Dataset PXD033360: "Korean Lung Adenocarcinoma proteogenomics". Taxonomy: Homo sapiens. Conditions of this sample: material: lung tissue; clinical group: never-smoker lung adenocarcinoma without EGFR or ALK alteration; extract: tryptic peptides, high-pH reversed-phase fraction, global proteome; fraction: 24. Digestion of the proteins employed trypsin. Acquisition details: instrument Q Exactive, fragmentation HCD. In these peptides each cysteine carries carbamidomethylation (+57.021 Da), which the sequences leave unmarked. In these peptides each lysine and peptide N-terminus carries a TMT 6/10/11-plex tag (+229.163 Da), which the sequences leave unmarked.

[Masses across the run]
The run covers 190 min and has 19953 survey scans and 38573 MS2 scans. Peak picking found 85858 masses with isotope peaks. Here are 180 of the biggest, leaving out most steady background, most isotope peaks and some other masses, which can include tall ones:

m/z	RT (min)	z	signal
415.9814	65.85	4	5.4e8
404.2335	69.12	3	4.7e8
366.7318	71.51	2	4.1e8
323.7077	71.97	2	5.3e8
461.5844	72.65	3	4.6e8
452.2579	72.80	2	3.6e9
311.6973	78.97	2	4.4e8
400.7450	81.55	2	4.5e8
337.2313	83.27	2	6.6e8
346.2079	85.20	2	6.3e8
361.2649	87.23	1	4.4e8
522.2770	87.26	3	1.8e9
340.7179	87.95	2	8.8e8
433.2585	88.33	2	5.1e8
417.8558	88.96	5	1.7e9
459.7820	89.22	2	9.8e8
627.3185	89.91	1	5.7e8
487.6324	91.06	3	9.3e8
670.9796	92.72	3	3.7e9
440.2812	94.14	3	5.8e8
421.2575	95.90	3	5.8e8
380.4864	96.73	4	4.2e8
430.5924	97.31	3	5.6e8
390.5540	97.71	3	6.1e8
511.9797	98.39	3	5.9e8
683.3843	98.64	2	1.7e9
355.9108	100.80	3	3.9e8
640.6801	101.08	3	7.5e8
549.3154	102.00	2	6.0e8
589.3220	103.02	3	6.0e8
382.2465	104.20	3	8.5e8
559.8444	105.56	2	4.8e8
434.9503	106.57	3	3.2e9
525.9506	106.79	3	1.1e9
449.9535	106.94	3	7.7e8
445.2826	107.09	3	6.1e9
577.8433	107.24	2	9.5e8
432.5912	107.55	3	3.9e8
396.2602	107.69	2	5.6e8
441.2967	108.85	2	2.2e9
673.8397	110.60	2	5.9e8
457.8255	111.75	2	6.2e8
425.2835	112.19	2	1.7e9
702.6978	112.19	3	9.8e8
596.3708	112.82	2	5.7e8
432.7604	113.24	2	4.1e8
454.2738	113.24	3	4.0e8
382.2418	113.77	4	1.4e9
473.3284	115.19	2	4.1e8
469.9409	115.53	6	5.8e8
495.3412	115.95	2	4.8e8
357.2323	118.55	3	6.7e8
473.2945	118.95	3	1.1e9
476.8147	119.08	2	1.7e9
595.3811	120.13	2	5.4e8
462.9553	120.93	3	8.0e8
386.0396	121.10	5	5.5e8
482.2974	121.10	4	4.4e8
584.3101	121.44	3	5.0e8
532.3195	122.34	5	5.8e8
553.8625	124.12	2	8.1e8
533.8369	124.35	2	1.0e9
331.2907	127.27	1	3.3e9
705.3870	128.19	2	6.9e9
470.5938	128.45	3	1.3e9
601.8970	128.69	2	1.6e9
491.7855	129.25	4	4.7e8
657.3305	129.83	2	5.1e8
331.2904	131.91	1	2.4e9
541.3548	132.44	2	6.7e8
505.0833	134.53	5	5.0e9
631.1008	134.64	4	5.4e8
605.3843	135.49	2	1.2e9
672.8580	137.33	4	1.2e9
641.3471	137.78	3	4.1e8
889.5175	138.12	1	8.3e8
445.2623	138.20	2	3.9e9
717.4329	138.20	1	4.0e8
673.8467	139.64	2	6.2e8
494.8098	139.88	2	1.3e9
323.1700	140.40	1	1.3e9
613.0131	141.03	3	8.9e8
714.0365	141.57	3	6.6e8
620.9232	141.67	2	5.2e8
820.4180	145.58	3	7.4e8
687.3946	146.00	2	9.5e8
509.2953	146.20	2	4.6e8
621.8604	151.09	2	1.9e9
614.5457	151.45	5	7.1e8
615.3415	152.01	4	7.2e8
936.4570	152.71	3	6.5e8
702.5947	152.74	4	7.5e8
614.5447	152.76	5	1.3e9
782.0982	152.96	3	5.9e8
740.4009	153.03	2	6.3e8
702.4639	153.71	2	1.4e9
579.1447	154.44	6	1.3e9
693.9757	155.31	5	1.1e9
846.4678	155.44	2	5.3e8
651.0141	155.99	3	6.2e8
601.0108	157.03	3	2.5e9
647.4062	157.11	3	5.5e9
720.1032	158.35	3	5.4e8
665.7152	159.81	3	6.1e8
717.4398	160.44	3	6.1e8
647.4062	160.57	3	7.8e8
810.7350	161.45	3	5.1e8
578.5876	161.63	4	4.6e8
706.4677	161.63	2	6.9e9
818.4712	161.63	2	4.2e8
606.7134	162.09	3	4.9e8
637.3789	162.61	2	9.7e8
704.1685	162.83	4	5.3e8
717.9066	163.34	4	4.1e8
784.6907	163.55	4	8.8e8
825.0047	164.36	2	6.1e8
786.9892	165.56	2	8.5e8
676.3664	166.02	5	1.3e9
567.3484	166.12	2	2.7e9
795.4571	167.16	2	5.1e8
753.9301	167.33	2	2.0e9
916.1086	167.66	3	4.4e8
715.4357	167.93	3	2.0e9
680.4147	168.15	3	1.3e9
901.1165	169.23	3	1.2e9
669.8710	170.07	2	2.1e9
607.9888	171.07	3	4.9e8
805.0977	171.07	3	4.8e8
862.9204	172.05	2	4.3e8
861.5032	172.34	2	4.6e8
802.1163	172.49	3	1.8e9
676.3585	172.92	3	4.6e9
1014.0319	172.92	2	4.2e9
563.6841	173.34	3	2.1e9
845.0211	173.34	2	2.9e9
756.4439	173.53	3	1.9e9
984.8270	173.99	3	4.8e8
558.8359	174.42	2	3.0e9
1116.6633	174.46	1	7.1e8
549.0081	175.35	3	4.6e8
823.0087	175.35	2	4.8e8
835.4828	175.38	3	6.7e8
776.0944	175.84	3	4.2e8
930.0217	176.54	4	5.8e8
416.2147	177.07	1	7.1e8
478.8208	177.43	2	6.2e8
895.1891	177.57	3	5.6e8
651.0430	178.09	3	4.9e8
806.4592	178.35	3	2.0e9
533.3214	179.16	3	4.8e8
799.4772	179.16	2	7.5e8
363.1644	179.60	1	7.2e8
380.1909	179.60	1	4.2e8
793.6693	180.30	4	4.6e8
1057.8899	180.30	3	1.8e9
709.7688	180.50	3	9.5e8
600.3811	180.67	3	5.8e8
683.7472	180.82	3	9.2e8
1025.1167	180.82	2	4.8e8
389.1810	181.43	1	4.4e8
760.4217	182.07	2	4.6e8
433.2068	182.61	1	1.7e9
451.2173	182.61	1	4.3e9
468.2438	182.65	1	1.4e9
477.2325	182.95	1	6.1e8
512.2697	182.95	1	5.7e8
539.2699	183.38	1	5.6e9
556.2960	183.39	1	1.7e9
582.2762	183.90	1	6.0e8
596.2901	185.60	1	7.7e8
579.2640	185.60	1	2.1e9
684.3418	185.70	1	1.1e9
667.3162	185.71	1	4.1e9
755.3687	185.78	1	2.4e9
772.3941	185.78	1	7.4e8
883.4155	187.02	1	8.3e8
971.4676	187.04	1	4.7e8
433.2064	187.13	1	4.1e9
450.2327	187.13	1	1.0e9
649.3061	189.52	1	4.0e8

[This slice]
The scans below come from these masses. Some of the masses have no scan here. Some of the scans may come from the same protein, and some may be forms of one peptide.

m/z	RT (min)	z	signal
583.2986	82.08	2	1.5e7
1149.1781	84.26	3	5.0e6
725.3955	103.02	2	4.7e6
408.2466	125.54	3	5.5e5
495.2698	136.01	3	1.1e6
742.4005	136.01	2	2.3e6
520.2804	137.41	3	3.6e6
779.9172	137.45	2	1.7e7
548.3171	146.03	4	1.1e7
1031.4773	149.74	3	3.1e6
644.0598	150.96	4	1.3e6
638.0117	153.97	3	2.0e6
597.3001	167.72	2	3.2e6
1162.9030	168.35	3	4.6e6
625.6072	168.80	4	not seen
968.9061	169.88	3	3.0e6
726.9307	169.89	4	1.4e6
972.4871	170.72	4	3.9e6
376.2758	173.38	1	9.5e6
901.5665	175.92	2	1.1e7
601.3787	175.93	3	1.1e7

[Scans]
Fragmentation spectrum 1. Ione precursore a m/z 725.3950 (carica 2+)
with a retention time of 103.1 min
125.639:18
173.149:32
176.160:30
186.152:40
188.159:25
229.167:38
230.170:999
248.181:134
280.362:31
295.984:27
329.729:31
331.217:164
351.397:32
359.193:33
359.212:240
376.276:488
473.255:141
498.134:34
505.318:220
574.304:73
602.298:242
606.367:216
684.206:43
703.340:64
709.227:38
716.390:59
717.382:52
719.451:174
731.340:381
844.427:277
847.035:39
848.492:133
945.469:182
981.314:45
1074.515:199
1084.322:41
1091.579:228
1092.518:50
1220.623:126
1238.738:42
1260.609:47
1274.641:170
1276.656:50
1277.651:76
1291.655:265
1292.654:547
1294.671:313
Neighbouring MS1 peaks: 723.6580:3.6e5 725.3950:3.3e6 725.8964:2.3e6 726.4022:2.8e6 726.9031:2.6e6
What each peak is: 230.170 -> cleaved tag | 331.217 -> a1 | 359.212 -> b1 | 376.276 -> y1 | 473.255 -> b2 | 505.318 -> y2 | 574.304 -> a3 | 602.298 -> b3 | 606.367 -> y3 | 703.340 -> a4 | 716.390 -> prec-H2O²⁺ | 719.451 -> y4 | 731.340 -> b4 | 844.427 -> b5 | 848.492 -> y5 | 945.469 -> b6 | 1074.515 -> b7 | 1091.579 -> y7
Leading candidate: ENEELTEK
Estimated confidence: almost certain
Next best: none found
Source protein: Rho-associated protein kinase 1 (ROCK1, Q13464)

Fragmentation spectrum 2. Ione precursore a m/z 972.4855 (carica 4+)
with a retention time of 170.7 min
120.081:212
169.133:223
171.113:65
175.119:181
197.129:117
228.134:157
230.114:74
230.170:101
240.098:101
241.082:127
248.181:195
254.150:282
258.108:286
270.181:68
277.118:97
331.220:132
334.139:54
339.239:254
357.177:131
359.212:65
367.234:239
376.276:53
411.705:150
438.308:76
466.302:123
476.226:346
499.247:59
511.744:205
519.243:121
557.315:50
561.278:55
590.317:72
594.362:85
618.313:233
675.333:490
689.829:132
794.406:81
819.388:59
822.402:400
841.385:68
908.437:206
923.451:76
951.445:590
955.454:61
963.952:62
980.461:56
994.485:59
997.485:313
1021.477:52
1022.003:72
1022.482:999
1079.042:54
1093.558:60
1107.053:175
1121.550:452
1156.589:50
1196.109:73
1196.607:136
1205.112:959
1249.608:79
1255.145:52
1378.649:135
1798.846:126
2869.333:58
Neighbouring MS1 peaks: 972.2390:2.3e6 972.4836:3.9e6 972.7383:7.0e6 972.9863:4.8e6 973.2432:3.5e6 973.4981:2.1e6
What each peak is: 120.081 -> F immonium | 169.133 -> int. VP-CO | 171.113 -> int. AV | 175.119 -> y1 | 197.129 -> int. VP | 228.134 -> int. VQ | 230.114 -> int. ASA | 230.170 -> cleaved tag | 240.098 -> int. QE-H2O | 254.150 -> int. PVG | 258.108 -> int. QE | 270.181 -> int. VGL | 277.118 -> int. FE | 331.220 -> y2 | 334.139 -> int. GFE | 357.177 -> int. VQE | 359.212 -> b1 | 367.234 -> int. PVGL | 466.302 -> int. PVGLV | 499.247 -> y7²⁺ | 519.243 -> b2 | 557.315 -> y4 | 590.317 -> a3 | 594.362 -> int. PVGLVQ | 618.313 -> b3 | 675.333 -> b4 | 794.406 -> a5 | 822.402 -> b5 | 908.437 -> y15²⁺ | 923.451 -> a6 | 951.445 -> b6 | 963.952 -> y16-NH3²⁺ | 980.461 -> y7-NH3 | 994.485 -> a7 | 997.485 -> y7 | 1022.003 -> y17²⁺ | 1022.482 -> b7 | 1093.558 -> a8 | 1107.053 -> y19²⁺ | 1121.550 -> b8 | 1156.589 -> y20²⁺ | 1196.109 -> y21-H2O²⁺ | 1196.607 -> y21-NH3²⁺ | 1205.112 -> y21²⁺ | 1249.608 -> b9 | 1378.649 -> b10 | 1798.846 -> y15-NH3
Leading candidate: ECVGFEAVQEVPVGLVQPASATLYDYYNPERR as its M+1 isotope
Estimated confidence: almost certain
Next best: none found
Source protein: Complement C4-A (C4A, P0C0L4) (or a close relative)

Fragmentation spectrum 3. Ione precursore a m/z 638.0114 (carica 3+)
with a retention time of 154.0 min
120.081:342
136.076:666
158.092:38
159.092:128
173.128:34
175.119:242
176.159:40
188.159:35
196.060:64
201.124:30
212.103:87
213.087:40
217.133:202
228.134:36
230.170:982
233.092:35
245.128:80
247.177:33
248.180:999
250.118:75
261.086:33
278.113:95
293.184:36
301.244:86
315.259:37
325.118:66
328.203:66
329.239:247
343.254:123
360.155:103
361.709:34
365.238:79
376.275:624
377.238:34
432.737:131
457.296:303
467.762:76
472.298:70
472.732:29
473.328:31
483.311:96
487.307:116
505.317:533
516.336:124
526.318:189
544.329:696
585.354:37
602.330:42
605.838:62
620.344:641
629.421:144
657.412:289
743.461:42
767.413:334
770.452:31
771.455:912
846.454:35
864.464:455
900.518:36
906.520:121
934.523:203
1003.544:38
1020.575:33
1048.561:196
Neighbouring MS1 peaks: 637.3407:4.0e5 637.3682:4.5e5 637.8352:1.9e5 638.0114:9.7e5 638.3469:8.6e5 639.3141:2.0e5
What each peak is: 120.081 -> F immonium | 136.076 -> Y immonium | 173.128 -> int. SI-CO | 201.124 -> int. SI | 212.103 -> int. NP | 217.133 -> int. PF-CO | 228.134 -> int. IN | 230.170 -> cleaved tag | 245.128 -> int. PF | 250.118 -> int. NY-CO | 278.113 -> int. NY | 301.244 -> a1 | 329.239 -> b1 | 360.155 -> int. PFD | 376.275 -> y1 | 432.737 -> y5²⁺ | 457.296 -> b2 | 487.307 -> y2-H2O | 505.317 -> y2 | 516.336 -> a3 | 526.318 -> b3-H2O | 544.329 -> b3 | 602.330 -> y3-H2O | 620.344 -> y3 | 629.421 -> a4 | 657.412 -> b4 | 743.461 -> a5 | 767.413 -> y4 | 771.455 -> b5 | 846.454 -> y5-H2O | 864.464 -> y5 | 906.520 -> a6 | 934.523 -> b6 | 1048.561 -> b7
Leading candidate: VQSINYNPFDQ[Deamidated]K
Estimated confidence: almost certain
Next best: none found
Source protein: Olfactomedin-4 (OLFM4, Q6UX06)

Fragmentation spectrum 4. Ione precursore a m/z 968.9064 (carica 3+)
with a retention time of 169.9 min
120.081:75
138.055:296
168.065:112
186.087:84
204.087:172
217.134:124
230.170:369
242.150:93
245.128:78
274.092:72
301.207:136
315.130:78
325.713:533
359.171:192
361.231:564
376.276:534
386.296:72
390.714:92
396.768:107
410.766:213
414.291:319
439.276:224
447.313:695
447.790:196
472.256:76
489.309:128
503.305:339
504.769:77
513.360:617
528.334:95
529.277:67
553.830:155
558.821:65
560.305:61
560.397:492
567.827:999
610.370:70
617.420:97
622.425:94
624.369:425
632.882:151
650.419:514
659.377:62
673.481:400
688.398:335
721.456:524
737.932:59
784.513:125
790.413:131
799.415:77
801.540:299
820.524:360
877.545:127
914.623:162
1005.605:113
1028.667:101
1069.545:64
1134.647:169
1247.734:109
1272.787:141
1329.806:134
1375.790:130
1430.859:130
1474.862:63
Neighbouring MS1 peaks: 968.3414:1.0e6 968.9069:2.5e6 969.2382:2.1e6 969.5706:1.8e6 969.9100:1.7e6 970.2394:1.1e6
What each peak is: 120.081 -> F immonium | 186.087 -> int. GQ | 217.134 -> int. PF-CO | 230.170 -> cleaved tag | 242.150 -> int. LQ | 245.128 -> int. PF | 301.207 -> b1 | 315.130 -> int. GQE | 325.713 -> b4²⁺ | 359.171 -> int. PFN | 361.231 -> b5²⁺ | 376.276 -> y1 | 386.296 -> a2 | 410.766 -> b6²⁺ | 414.291 -> b2 | 439.276 -> b7²⁺ | 447.313 -> y2 | 472.256 -> int. PFNL | 503.305 -> b8²⁺ | 513.360 -> b3 | 558.821 -> b9-H2O²⁺ | 560.397 -> y3 | 567.827 -> b9²⁺ | 622.425 -> a4 | 624.369 -> b10²⁺ | 650.419 -> b4 | 673.481 -> y4 | 688.398 -> b11²⁺ | 721.456 -> b5 | 737.932 -> b12²⁺ | 784.513 -> y5-NH3 | 801.540 -> y5 | 820.524 -> b6 | 877.545 -> b7 | 914.623 -> y6 | 1005.605 -> b8 | 1028.667 -> y7 | 1134.647 -> b9 | 1247.734 -> b10 | 1272.787 -> y9 | 1329.806 -> y10 | 1375.790 -> b11 | 1430.859 -> y11 | 1474.862 -> b12
Leading candidate: AIVHAVGQELQVTGPFNLQLIAK
Estimated confidence: almost certain
Next best: none found
Source protein: Multifunctional protein CAD (CAD, P27708)

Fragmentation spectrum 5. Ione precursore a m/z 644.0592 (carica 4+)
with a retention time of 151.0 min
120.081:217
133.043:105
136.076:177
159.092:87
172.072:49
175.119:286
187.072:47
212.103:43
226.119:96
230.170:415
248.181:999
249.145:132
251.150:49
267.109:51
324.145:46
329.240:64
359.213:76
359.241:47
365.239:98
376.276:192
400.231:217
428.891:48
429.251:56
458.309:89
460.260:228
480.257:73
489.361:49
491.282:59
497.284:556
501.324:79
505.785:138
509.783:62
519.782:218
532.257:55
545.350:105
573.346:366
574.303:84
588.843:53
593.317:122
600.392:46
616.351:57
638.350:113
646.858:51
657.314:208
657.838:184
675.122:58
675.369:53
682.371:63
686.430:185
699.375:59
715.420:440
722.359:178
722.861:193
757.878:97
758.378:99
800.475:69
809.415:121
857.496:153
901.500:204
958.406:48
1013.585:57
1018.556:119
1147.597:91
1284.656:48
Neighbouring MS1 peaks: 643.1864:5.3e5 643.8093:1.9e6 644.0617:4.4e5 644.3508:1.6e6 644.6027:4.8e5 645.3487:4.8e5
What each peak is: 120.081 -> F immonium | 133.043 -> C(cam) immonium | 159.092 -> W immonium | 175.119 -> y1 | 230.170 -> cleaved tag | 249.145 -> y4²⁺ | 329.240 -> b1 | 400.231 -> y3 | 480.257 -> y4-NH3 | 497.284 -> y4 | 501.324 -> b3 | 519.782 -> b7²⁺ | 593.317 -> b8²⁺ | 600.392 -> b4 | 657.314 -> y5 | 657.838 -> b9²⁺ | 715.420 -> b5 | 722.359 -> b10²⁺ | 722.861 -> b10²⁺ isotope | 757.878 -> b11²⁺ | 758.378 -> b11²⁺ isotope | 901.500 -> b6 | 958.406 -> y8
Leading candidate: VTAVDWHFEEAVDGECPPQR as its M+2 isotope
Estimated confidence: almost certain
Next best: none found
Source protein: Multifunctional protein CAD (CAD, P27708)

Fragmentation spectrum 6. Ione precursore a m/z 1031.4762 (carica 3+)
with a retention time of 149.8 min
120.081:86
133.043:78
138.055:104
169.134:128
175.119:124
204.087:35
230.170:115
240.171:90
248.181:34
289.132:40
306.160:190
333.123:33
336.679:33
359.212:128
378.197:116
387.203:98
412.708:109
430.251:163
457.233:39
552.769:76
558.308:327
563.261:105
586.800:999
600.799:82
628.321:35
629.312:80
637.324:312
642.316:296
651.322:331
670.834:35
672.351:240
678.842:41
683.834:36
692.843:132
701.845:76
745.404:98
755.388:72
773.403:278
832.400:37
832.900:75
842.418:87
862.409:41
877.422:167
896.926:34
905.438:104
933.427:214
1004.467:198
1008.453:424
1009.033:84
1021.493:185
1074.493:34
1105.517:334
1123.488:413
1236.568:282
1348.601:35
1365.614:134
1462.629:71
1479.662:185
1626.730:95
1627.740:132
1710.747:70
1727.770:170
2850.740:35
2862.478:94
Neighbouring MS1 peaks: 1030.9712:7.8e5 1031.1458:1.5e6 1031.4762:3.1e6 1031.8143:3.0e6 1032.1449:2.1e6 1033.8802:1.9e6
What each peak is: 120.081 -> F immonium | 133.043 -> C(cam) immonium | 175.119 -> y1 | 230.170 -> cleaved tag | 289.132 -> y2-NH3 | 306.160 -> y2 | 333.123 -> int. TCA | 359.212 -> b1 | 430.251 -> b2 | 558.308 -> b3 | 563.261 -> y4 | 672.351 -> b4 | 745.404 -> a5 | 755.388 -> b5-H2O | 773.403 -> b5 | 877.422 -> y7 | 905.438 -> a6 | 933.427 -> b6 | 1004.467 -> b7 | 1008.453 -> y8 | 1123.488 -> y9 | 1236.568 -> y10 | 1348.601 -> b10-NH3 | 1365.614 -> b10 | 1462.629 -> y12-NH3 | 1479.662 -> y12 | 1626.730 -> y13 | 1627.740 -> y13 isotope | 1710.747 -> b13-NH3 | 1727.770 -> b13
Leading candidate: EAQNTCAM[Oxidation]LTTFNEIDMSNIQEMR
Estimated confidence: almost certain
Next best: none found
Source protein: Dihydrolipoyllysine-residue succinyltransferase component of 2-oxoglutarate dehydrogenase complex, mitochondrial (DLST, P36957)

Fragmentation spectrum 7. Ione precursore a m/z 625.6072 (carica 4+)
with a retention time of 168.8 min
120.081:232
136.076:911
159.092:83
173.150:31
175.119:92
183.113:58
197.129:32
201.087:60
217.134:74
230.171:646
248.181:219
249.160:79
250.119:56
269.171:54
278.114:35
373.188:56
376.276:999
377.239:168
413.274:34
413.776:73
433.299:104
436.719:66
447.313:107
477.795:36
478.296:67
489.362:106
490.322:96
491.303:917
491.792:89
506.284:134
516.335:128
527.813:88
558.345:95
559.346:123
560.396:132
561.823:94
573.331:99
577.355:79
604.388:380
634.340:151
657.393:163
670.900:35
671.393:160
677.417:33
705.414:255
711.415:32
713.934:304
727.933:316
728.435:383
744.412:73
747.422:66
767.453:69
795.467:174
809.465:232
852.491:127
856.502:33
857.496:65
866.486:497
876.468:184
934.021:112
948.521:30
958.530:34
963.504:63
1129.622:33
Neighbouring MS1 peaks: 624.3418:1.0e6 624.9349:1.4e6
What each peak is: 120.081 -> F immonium | 136.076 -> Y immonium | 197.129 -> int. PV | 230.171 -> cleaved tag | 250.119 -> int. YN-CO | 278.114 -> int. YN | 376.276 -> y1 | 377.239 -> b1 | 491.303 -> y2 | 506.284 -> b2 | 573.331 -> b7²⁺ | 604.388 -> y3 | 634.340 -> b3 | 671.393 -> b9²⁺ | 727.933 -> b10²⁺ | 728.435 -> b10²⁺ isotope | 747.422 -> b4 | 767.453 -> y4 | 809.465 -> b11²⁺ | 866.486 -> b12²⁺ | 876.468 -> b5
Leading candidate: FEQLELRPVLYNYLDK as its M+1 isotope
Estimated confidence: almost certain
Next best: none found
Source protein: Complement C4-A (C4A, P0C0L4) (or a close relative)

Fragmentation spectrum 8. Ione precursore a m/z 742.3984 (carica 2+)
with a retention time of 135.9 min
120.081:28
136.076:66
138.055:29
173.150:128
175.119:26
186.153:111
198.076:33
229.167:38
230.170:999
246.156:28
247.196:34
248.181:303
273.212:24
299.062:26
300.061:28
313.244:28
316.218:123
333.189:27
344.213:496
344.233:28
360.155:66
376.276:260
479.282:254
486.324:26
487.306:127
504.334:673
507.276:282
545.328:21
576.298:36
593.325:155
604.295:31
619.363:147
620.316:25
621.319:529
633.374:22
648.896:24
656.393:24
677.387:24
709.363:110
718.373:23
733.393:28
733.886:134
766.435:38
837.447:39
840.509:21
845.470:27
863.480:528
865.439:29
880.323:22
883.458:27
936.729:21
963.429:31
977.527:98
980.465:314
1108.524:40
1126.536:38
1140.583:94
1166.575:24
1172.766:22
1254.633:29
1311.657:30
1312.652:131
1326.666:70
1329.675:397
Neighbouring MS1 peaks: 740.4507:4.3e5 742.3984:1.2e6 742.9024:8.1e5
What each peak is: 120.081 -> F immonium | 136.076 -> Y immonium | 230.170 -> cleaved tag | 316.218 -> a1 | 344.213 -> b1 | 360.155 -> int. PFD | 376.276 -> y1 | 479.282 -> a2 | 486.324 -> y2-H2O | 487.306 -> y2-NH3 | 504.334 -> y2 | 507.276 -> b2 | 593.325 -> a3 | 604.295 -> b3-NH3 | 619.363 -> y3 | 621.319 -> b3 | 718.373 -> b4 | 733.393 -> prec-H2O²⁺ | 733.886 -> prec-NH3²⁺ | 766.435 -> y4 | 837.447 -> a5 | 845.470 -> y5-H2O | 863.480 -> y5 | 865.439 -> b5 | 963.429 -> b6-NH3 | 977.527 -> y6 | 980.465 -> b6 | 1108.524 -> b7 | 1140.583 -> y7
Leading candidate: NYNPFDQK
Estimated confidence: almost certain
Next best: none found
Source protein: Olfactomedin-4 (OLFM4, Q6UX06)

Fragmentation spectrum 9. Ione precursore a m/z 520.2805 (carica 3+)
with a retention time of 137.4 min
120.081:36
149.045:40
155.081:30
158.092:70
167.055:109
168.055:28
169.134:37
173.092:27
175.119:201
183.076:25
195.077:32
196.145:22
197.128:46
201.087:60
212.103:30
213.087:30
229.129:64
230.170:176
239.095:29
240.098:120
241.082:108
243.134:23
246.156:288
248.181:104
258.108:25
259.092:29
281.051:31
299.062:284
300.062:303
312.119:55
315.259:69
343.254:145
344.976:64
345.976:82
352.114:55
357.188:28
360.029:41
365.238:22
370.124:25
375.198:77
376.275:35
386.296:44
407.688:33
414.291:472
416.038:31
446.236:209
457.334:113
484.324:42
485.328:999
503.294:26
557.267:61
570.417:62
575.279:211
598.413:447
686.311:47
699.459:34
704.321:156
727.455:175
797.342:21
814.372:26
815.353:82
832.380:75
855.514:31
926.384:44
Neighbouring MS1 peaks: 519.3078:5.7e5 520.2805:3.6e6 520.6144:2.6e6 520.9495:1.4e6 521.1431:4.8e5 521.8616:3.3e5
What each peak is: 158.092 -> y1-NH3 | 173.092 -> int. EA-CO | 175.119 -> y1 | 183.076 -> int. EA-H2O | 201.087 -> int. EA | 229.129 -> y2-NH3 | 230.170 -> cleaved tag | 240.098 -> int. EQ-H2O | 241.082 -> int. EE-H2O | 243.134 -> int. LE | 246.156 -> y2 | 258.108 -> int. EQ | 259.092 -> int. EE | 315.259 -> a1 | 343.254 -> b1 | 357.188 -> y3-H2O | 375.198 -> y3 | 386.296 -> a2 | 407.688 -> y7-H2O²⁺ | 414.291 -> b2 | 446.236 -> y4 | 457.334 -> a3 | 485.328 -> b3 | 557.267 -> y5-H2O | 570.417 -> a4 | 575.279 -> y5 | 598.413 -> b4 | 686.311 -> y6-H2O | 699.459 -> a5 | 704.321 -> y6 | 727.455 -> b5 | 814.372 -> y7-H2O | 815.353 -> y7-NH3 | 832.380 -> y7 | 855.514 -> b6
Leading candidate: LAALEQEEAEAR
Estimated confidence: almost certain
Next best: none found
Source protein: Periplakin (PPL, O60437)

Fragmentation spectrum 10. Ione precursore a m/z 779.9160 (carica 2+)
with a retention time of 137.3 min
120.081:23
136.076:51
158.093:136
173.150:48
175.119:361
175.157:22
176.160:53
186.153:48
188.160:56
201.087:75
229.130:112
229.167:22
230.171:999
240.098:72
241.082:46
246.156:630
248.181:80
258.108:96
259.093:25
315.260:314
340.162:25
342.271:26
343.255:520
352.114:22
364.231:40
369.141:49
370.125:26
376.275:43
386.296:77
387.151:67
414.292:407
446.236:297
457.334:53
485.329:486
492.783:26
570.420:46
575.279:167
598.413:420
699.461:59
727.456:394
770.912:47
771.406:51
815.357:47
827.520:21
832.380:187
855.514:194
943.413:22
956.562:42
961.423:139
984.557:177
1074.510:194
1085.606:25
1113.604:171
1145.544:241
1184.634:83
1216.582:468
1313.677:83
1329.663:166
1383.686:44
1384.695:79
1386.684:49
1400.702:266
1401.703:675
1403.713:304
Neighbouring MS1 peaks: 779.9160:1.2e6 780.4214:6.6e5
The same neutral mass as scan 9, in a different charge state and at about the same time. The peaks in common include that scan's b4, b5, b6, y1, y2, y4, y5 and y7.
What each peak is: 158.093 -> y1-NH3 | 175.119 -> y1 | 201.087 -> int. EA | 229.130 -> y2-NH3 | 230.171 -> cleaved tag | 240.098 -> int. EQ-H2O | 241.082 -> int. EE-H2O | 246.156 -> y2 | 258.108 -> int. EQ | 259.093 -> int. EE | 315.260 -> a1 | 343.255 -> b1 | 369.141 -> int. EQE-H2O | 386.296 -> a2 | 387.151 -> int. EQE | 414.292 -> b2 | 446.236 -> y4 | 457.334 -> a3 | 485.329 -> b3 | 570.420 -> a4 | 575.279 -> y5 | 598.413 -> b4 | 699.461 -> a5 | 727.456 -> b5 | 770.912 -> prec-H2O²⁺ | 771.406 -> prec-NH3²⁺ | 815.357 -> y7-NH3 | 827.520 -> a6 | 832.380 -> y7 | 855.514 -> b6 | 943.413 -> y8-H2O | 956.562 -> a7 | 961.423 -> y8 | 984.557 -> b7 | 1074.510 -> y9 | 1085.606 -> a8 | 1113.604 -> b8 | 1145.544 -> y10 | 1184.634 -> b9 | 1216.582 -> y11 | 1313.677 -> b10
Leading candidate: LAALEQEEAEAR
Estimated confidence: almost certain
Next best: none found
Source protein: Periplakin (PPL, O60437)

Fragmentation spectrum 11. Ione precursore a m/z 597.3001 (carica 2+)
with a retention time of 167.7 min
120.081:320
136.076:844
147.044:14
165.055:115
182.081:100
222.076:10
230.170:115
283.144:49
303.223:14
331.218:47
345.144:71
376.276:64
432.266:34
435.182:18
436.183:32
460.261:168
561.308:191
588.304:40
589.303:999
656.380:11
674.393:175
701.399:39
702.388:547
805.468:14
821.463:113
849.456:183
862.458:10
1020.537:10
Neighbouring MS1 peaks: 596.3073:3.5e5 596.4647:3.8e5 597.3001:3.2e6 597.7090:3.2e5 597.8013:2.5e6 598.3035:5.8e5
What each peak is: 120.081 -> F immonium | 136.076 -> Y immonium | 182.081 -> y1 | 230.170 -> cleaved tag | 303.223 -> a1 | 331.218 -> b1 | 345.144 -> y2 | 432.266 -> a2 | 460.261 -> b2 | 561.308 -> a3 | 589.303 -> b3 | 674.393 -> a4 | 702.388 -> b4 | 821.463 -> a5 | 849.456 -> b5
Leading candidate: TEEIFYY
Estimated confidence: almost certain
Next best: none found
Source protein: Olfactomedin-4 (OLFM4, Q6UX06)

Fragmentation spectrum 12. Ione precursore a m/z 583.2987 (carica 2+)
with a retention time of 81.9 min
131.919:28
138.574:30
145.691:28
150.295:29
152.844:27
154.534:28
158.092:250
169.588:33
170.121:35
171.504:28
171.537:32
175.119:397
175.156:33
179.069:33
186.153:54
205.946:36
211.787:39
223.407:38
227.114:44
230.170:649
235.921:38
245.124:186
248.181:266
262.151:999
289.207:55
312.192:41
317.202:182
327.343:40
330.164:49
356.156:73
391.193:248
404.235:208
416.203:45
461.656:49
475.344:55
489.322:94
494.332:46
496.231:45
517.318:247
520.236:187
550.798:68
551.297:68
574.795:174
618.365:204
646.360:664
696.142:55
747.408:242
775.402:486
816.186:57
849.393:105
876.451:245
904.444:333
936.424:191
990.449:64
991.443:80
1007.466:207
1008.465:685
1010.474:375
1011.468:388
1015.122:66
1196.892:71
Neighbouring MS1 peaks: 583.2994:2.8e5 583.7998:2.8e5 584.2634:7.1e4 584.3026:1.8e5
What each peak is: 158.092 -> y1-NH3 | 175.119 -> y1 | 230.170 -> cleaved tag | 245.124 -> y2-NH3 | 262.151 -> y2 | 289.207 -> a1 | 317.202 -> b1 | 330.164 -> int. SLE | 391.193 -> y3 | 404.235 -> b2 | 489.322 -> a3 | 517.318 -> b3 | 520.236 -> y4 | 618.365 -> a4 | 646.360 -> b4 | 747.408 -> a5 | 775.402 -> b5 | 849.393 -> y7 | 876.451 -> a6 | 904.444 -> b6
Leading candidate: SSLEEESR
Estimated confidence: almost certain
Next best: none found
Source protein: Periplakin (PPL, O60437)

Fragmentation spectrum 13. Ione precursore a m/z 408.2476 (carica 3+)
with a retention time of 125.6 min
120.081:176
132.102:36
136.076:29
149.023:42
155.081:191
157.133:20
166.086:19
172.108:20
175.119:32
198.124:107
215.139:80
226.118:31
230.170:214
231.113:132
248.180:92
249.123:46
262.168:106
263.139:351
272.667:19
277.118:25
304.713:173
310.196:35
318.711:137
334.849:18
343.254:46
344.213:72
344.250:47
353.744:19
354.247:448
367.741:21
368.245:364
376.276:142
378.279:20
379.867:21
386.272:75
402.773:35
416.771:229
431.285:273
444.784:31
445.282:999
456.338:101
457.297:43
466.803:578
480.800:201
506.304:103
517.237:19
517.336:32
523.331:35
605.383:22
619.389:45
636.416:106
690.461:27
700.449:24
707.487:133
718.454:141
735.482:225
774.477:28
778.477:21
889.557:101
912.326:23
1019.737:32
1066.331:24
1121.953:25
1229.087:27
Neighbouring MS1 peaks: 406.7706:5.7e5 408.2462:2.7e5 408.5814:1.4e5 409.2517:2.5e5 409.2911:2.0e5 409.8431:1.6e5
What each peak is: 120.081 -> F immonium | 155.081 -> int. PG | 166.086 -> y1 | 226.118 -> int. PGA | 230.170 -> cleaved tag | 262.168 -> b2²⁺ | 263.139 -> y2 | 310.196 -> b3-NH3²⁺ | 318.711 -> b3²⁺ | 368.245 -> b4²⁺ | 386.272 -> b1 | 416.771 -> b5²⁺ | 445.282 -> b6²⁺ | 480.800 -> b7²⁺ | 506.304 -> b2-NH3 | 523.331 -> b2 | 619.389 -> b3-NH3 | 636.416 -> b3 | 707.487 -> a4 | 718.454 -> b4-NH3 | 735.482 -> b4 | 889.557 -> b6
Leading candidate: RHLVPGAPF
Estimated confidence: almost certain
Next best: none found
Source protein: Complement C4-A (C4A, P0C0L4) (or a close relative)

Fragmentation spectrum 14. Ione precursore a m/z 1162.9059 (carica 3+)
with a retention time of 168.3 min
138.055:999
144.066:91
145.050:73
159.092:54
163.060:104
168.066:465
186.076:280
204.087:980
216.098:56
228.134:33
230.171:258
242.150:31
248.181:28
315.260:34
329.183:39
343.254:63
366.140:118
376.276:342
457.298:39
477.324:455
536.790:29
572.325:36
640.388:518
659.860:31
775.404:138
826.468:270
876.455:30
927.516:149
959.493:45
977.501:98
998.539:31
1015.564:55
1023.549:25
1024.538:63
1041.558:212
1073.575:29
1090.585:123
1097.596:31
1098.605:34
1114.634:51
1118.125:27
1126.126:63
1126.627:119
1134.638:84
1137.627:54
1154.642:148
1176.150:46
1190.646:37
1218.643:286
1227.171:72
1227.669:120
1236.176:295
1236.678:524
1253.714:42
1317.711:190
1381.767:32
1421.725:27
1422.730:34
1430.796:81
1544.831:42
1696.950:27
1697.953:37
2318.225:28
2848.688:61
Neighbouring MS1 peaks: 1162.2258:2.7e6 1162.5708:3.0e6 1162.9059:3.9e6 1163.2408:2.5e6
What each peak is: 138.055 -> HexNAc fragment | 144.066 -> HexNAc fragment | 159.092 -> W immonium | 168.066 -> HexNAc-2H2O | 186.076 -> HexNAc-H2O | 204.087 -> HexNAc | 216.098 -> int. NT | 228.134 -> int. QV | 230.171 -> cleaved tag | 242.150 -> int. LQ | 315.260 -> a1 | 329.183 -> int. LNT | 343.254 -> b1 | 366.140 -> HexHexNAc | 376.276 -> y1 | 457.298 -> b2 | 477.324 -> y2 | 572.325 -> b3 | 640.388 -> y3 | 826.468 -> y4 | 927.516 -> y5 | 998.539 -> b7-NH3 | 1015.564 -> b7 | 1023.549 -> y6-H2O | 1024.538 -> y6-NH3 | 1041.558 -> y6 | 1097.596 -> b8-NH3 | 1098.605 -> b8-NH3 isotope | 1114.634 -> b8 | 1134.638 -> Y0²⁺ | 1154.642 -> y7 | 1236.176 -> Y1²⁺ | 1236.678 -> y8-NH3 | 1253.714 -> y8 | 1381.767 -> y9 | 1696.950 -> y12 | 1697.953 -> y12 isotope
Leading candidate: LN[Glycan:HexNAc2Hex5]DTTLQVLNTWYTK as its M+2 isotope
Estimated confidence: highly likely
Next best: none found
Source protein: Olfactomedin-4 (OLFM4, Q6UX06)

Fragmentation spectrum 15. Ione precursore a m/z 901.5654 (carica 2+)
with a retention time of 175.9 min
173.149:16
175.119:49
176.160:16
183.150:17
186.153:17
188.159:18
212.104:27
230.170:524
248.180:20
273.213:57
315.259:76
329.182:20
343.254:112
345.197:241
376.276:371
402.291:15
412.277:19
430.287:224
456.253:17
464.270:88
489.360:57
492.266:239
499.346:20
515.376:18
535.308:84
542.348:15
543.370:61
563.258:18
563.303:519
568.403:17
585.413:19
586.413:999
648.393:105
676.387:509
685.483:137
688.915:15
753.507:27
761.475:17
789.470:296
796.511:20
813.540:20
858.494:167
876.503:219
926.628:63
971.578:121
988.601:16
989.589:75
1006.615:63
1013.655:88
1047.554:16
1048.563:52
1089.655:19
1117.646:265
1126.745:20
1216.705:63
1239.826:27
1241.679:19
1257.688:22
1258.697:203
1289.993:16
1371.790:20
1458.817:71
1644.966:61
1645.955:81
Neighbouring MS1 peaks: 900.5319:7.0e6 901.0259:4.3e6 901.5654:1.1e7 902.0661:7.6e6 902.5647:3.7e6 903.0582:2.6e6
What each peak is: 230.170 -> cleaved tag | 329.182 -> int. SLQ | 345.197 -> b1 | 376.276 -> y1 | 464.270 -> a2 | 489.360 -> y2 | 492.266 -> b2 | 535.308 -> a3 | 563.303 -> b3 | 568.403 -> y3-H2O | 586.413 -> y3 | 648.393 -> a4 | 676.387 -> b4 | 685.483 -> y4 | 761.475 -> a5 | 789.470 -> b5 | 796.511 -> y5-NH3 | 813.540 -> y5 | 858.494 -> b6-H2O | 876.503 -> b6 | 926.628 -> y6 | 971.578 -> b7-H2O | 989.589 -> b7 | 1013.655 -> y7 | 1089.655 -> a8 | 1117.646 -> b8 | 1126.745 -> y8 | 1216.705 -> b9 | 1239.826 -> y9
Leading candidate: DFALLSLQVPLK
Estimated confidence: almost certain
Next best: none found
Source protein: Complement C4-A (C4A, P0C0L4) (or a close relative)

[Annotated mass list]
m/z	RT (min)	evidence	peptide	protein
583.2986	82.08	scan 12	SSLEEESR	PPL
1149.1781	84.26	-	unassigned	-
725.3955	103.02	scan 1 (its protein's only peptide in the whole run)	ENEELTEK	ROCK1 (rests on one peptide)
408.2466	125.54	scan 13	RHLVPGAPF	C4A (or a close relative)
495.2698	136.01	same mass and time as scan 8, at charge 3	NYNPFDQK	OLFM4
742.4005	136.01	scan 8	NYNPFDQK	OLFM4
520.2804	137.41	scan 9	LAALEQEEAEAR	PPL
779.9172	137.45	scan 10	LAALEQEEAEAR	PPL
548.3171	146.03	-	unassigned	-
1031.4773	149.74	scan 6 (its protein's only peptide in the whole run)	EAQNTCAM[Oxidation]LTTFNEIDMSNIQEMR	DLST (rests on one peptide)
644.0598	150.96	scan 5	VTAVDWHFEEAVDGECPPQR as its M+2 isotope	CAD
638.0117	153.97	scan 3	VQSINYNPFDQ[Deamidated]K	OLFM4
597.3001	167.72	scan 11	TEEIFYY	OLFM4
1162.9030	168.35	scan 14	LN[Glycan:HexNAc2Hex5]DTTLQVLNTWYTK as its M+2 isotope	OLFM4
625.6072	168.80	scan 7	FEQLELRPVLYNYLDK as its M+1 isotope	C4A (or a close relative)
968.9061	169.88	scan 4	AIVHAVGQELQVTGPFNLQLIAK	CAD
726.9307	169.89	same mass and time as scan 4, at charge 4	AIVHAVGQELQVTGPFNLQLIAK	CAD
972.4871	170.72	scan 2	ECVGFEAVQEVPVGLVQPASATLYDYYNPERR as its M+1 isotope	C4A (or a close relative)
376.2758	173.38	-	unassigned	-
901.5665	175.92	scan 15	DFALLSLQVPLK	C4A (or a close relative)
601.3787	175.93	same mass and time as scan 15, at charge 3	DFALLSLQVPLK	C4A (or a close relative)

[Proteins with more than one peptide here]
- Scans 2, 7, 13 and 15: 4 peptides of Complement C4-A (C4A, P0C0L4). These scans cover residues 81-92, 376-384, 846-861 and 1534-1565 of its 1744 residues. Each could also come from a close relative.
- Scans 3, 8, 11 and 14: 4 peptides of Olfactomedin-4 (OLFM4, Q6UX06). These scans cover residues 410-424, 450-456 and 478-489 of its 510 residues.
- Scans 4 and 5: 2 peptides of Multifunctional protein CAD (CAD, P27708). These scans cover residues 1184-1206 and 1359-1378 of its 2225 residues.
- Scans 9, 10 and 12: 2 peptides of Periplakin (PPL, O60437). These scans cover residues 1427-1438 and 1521-1528 of its 1756 residues.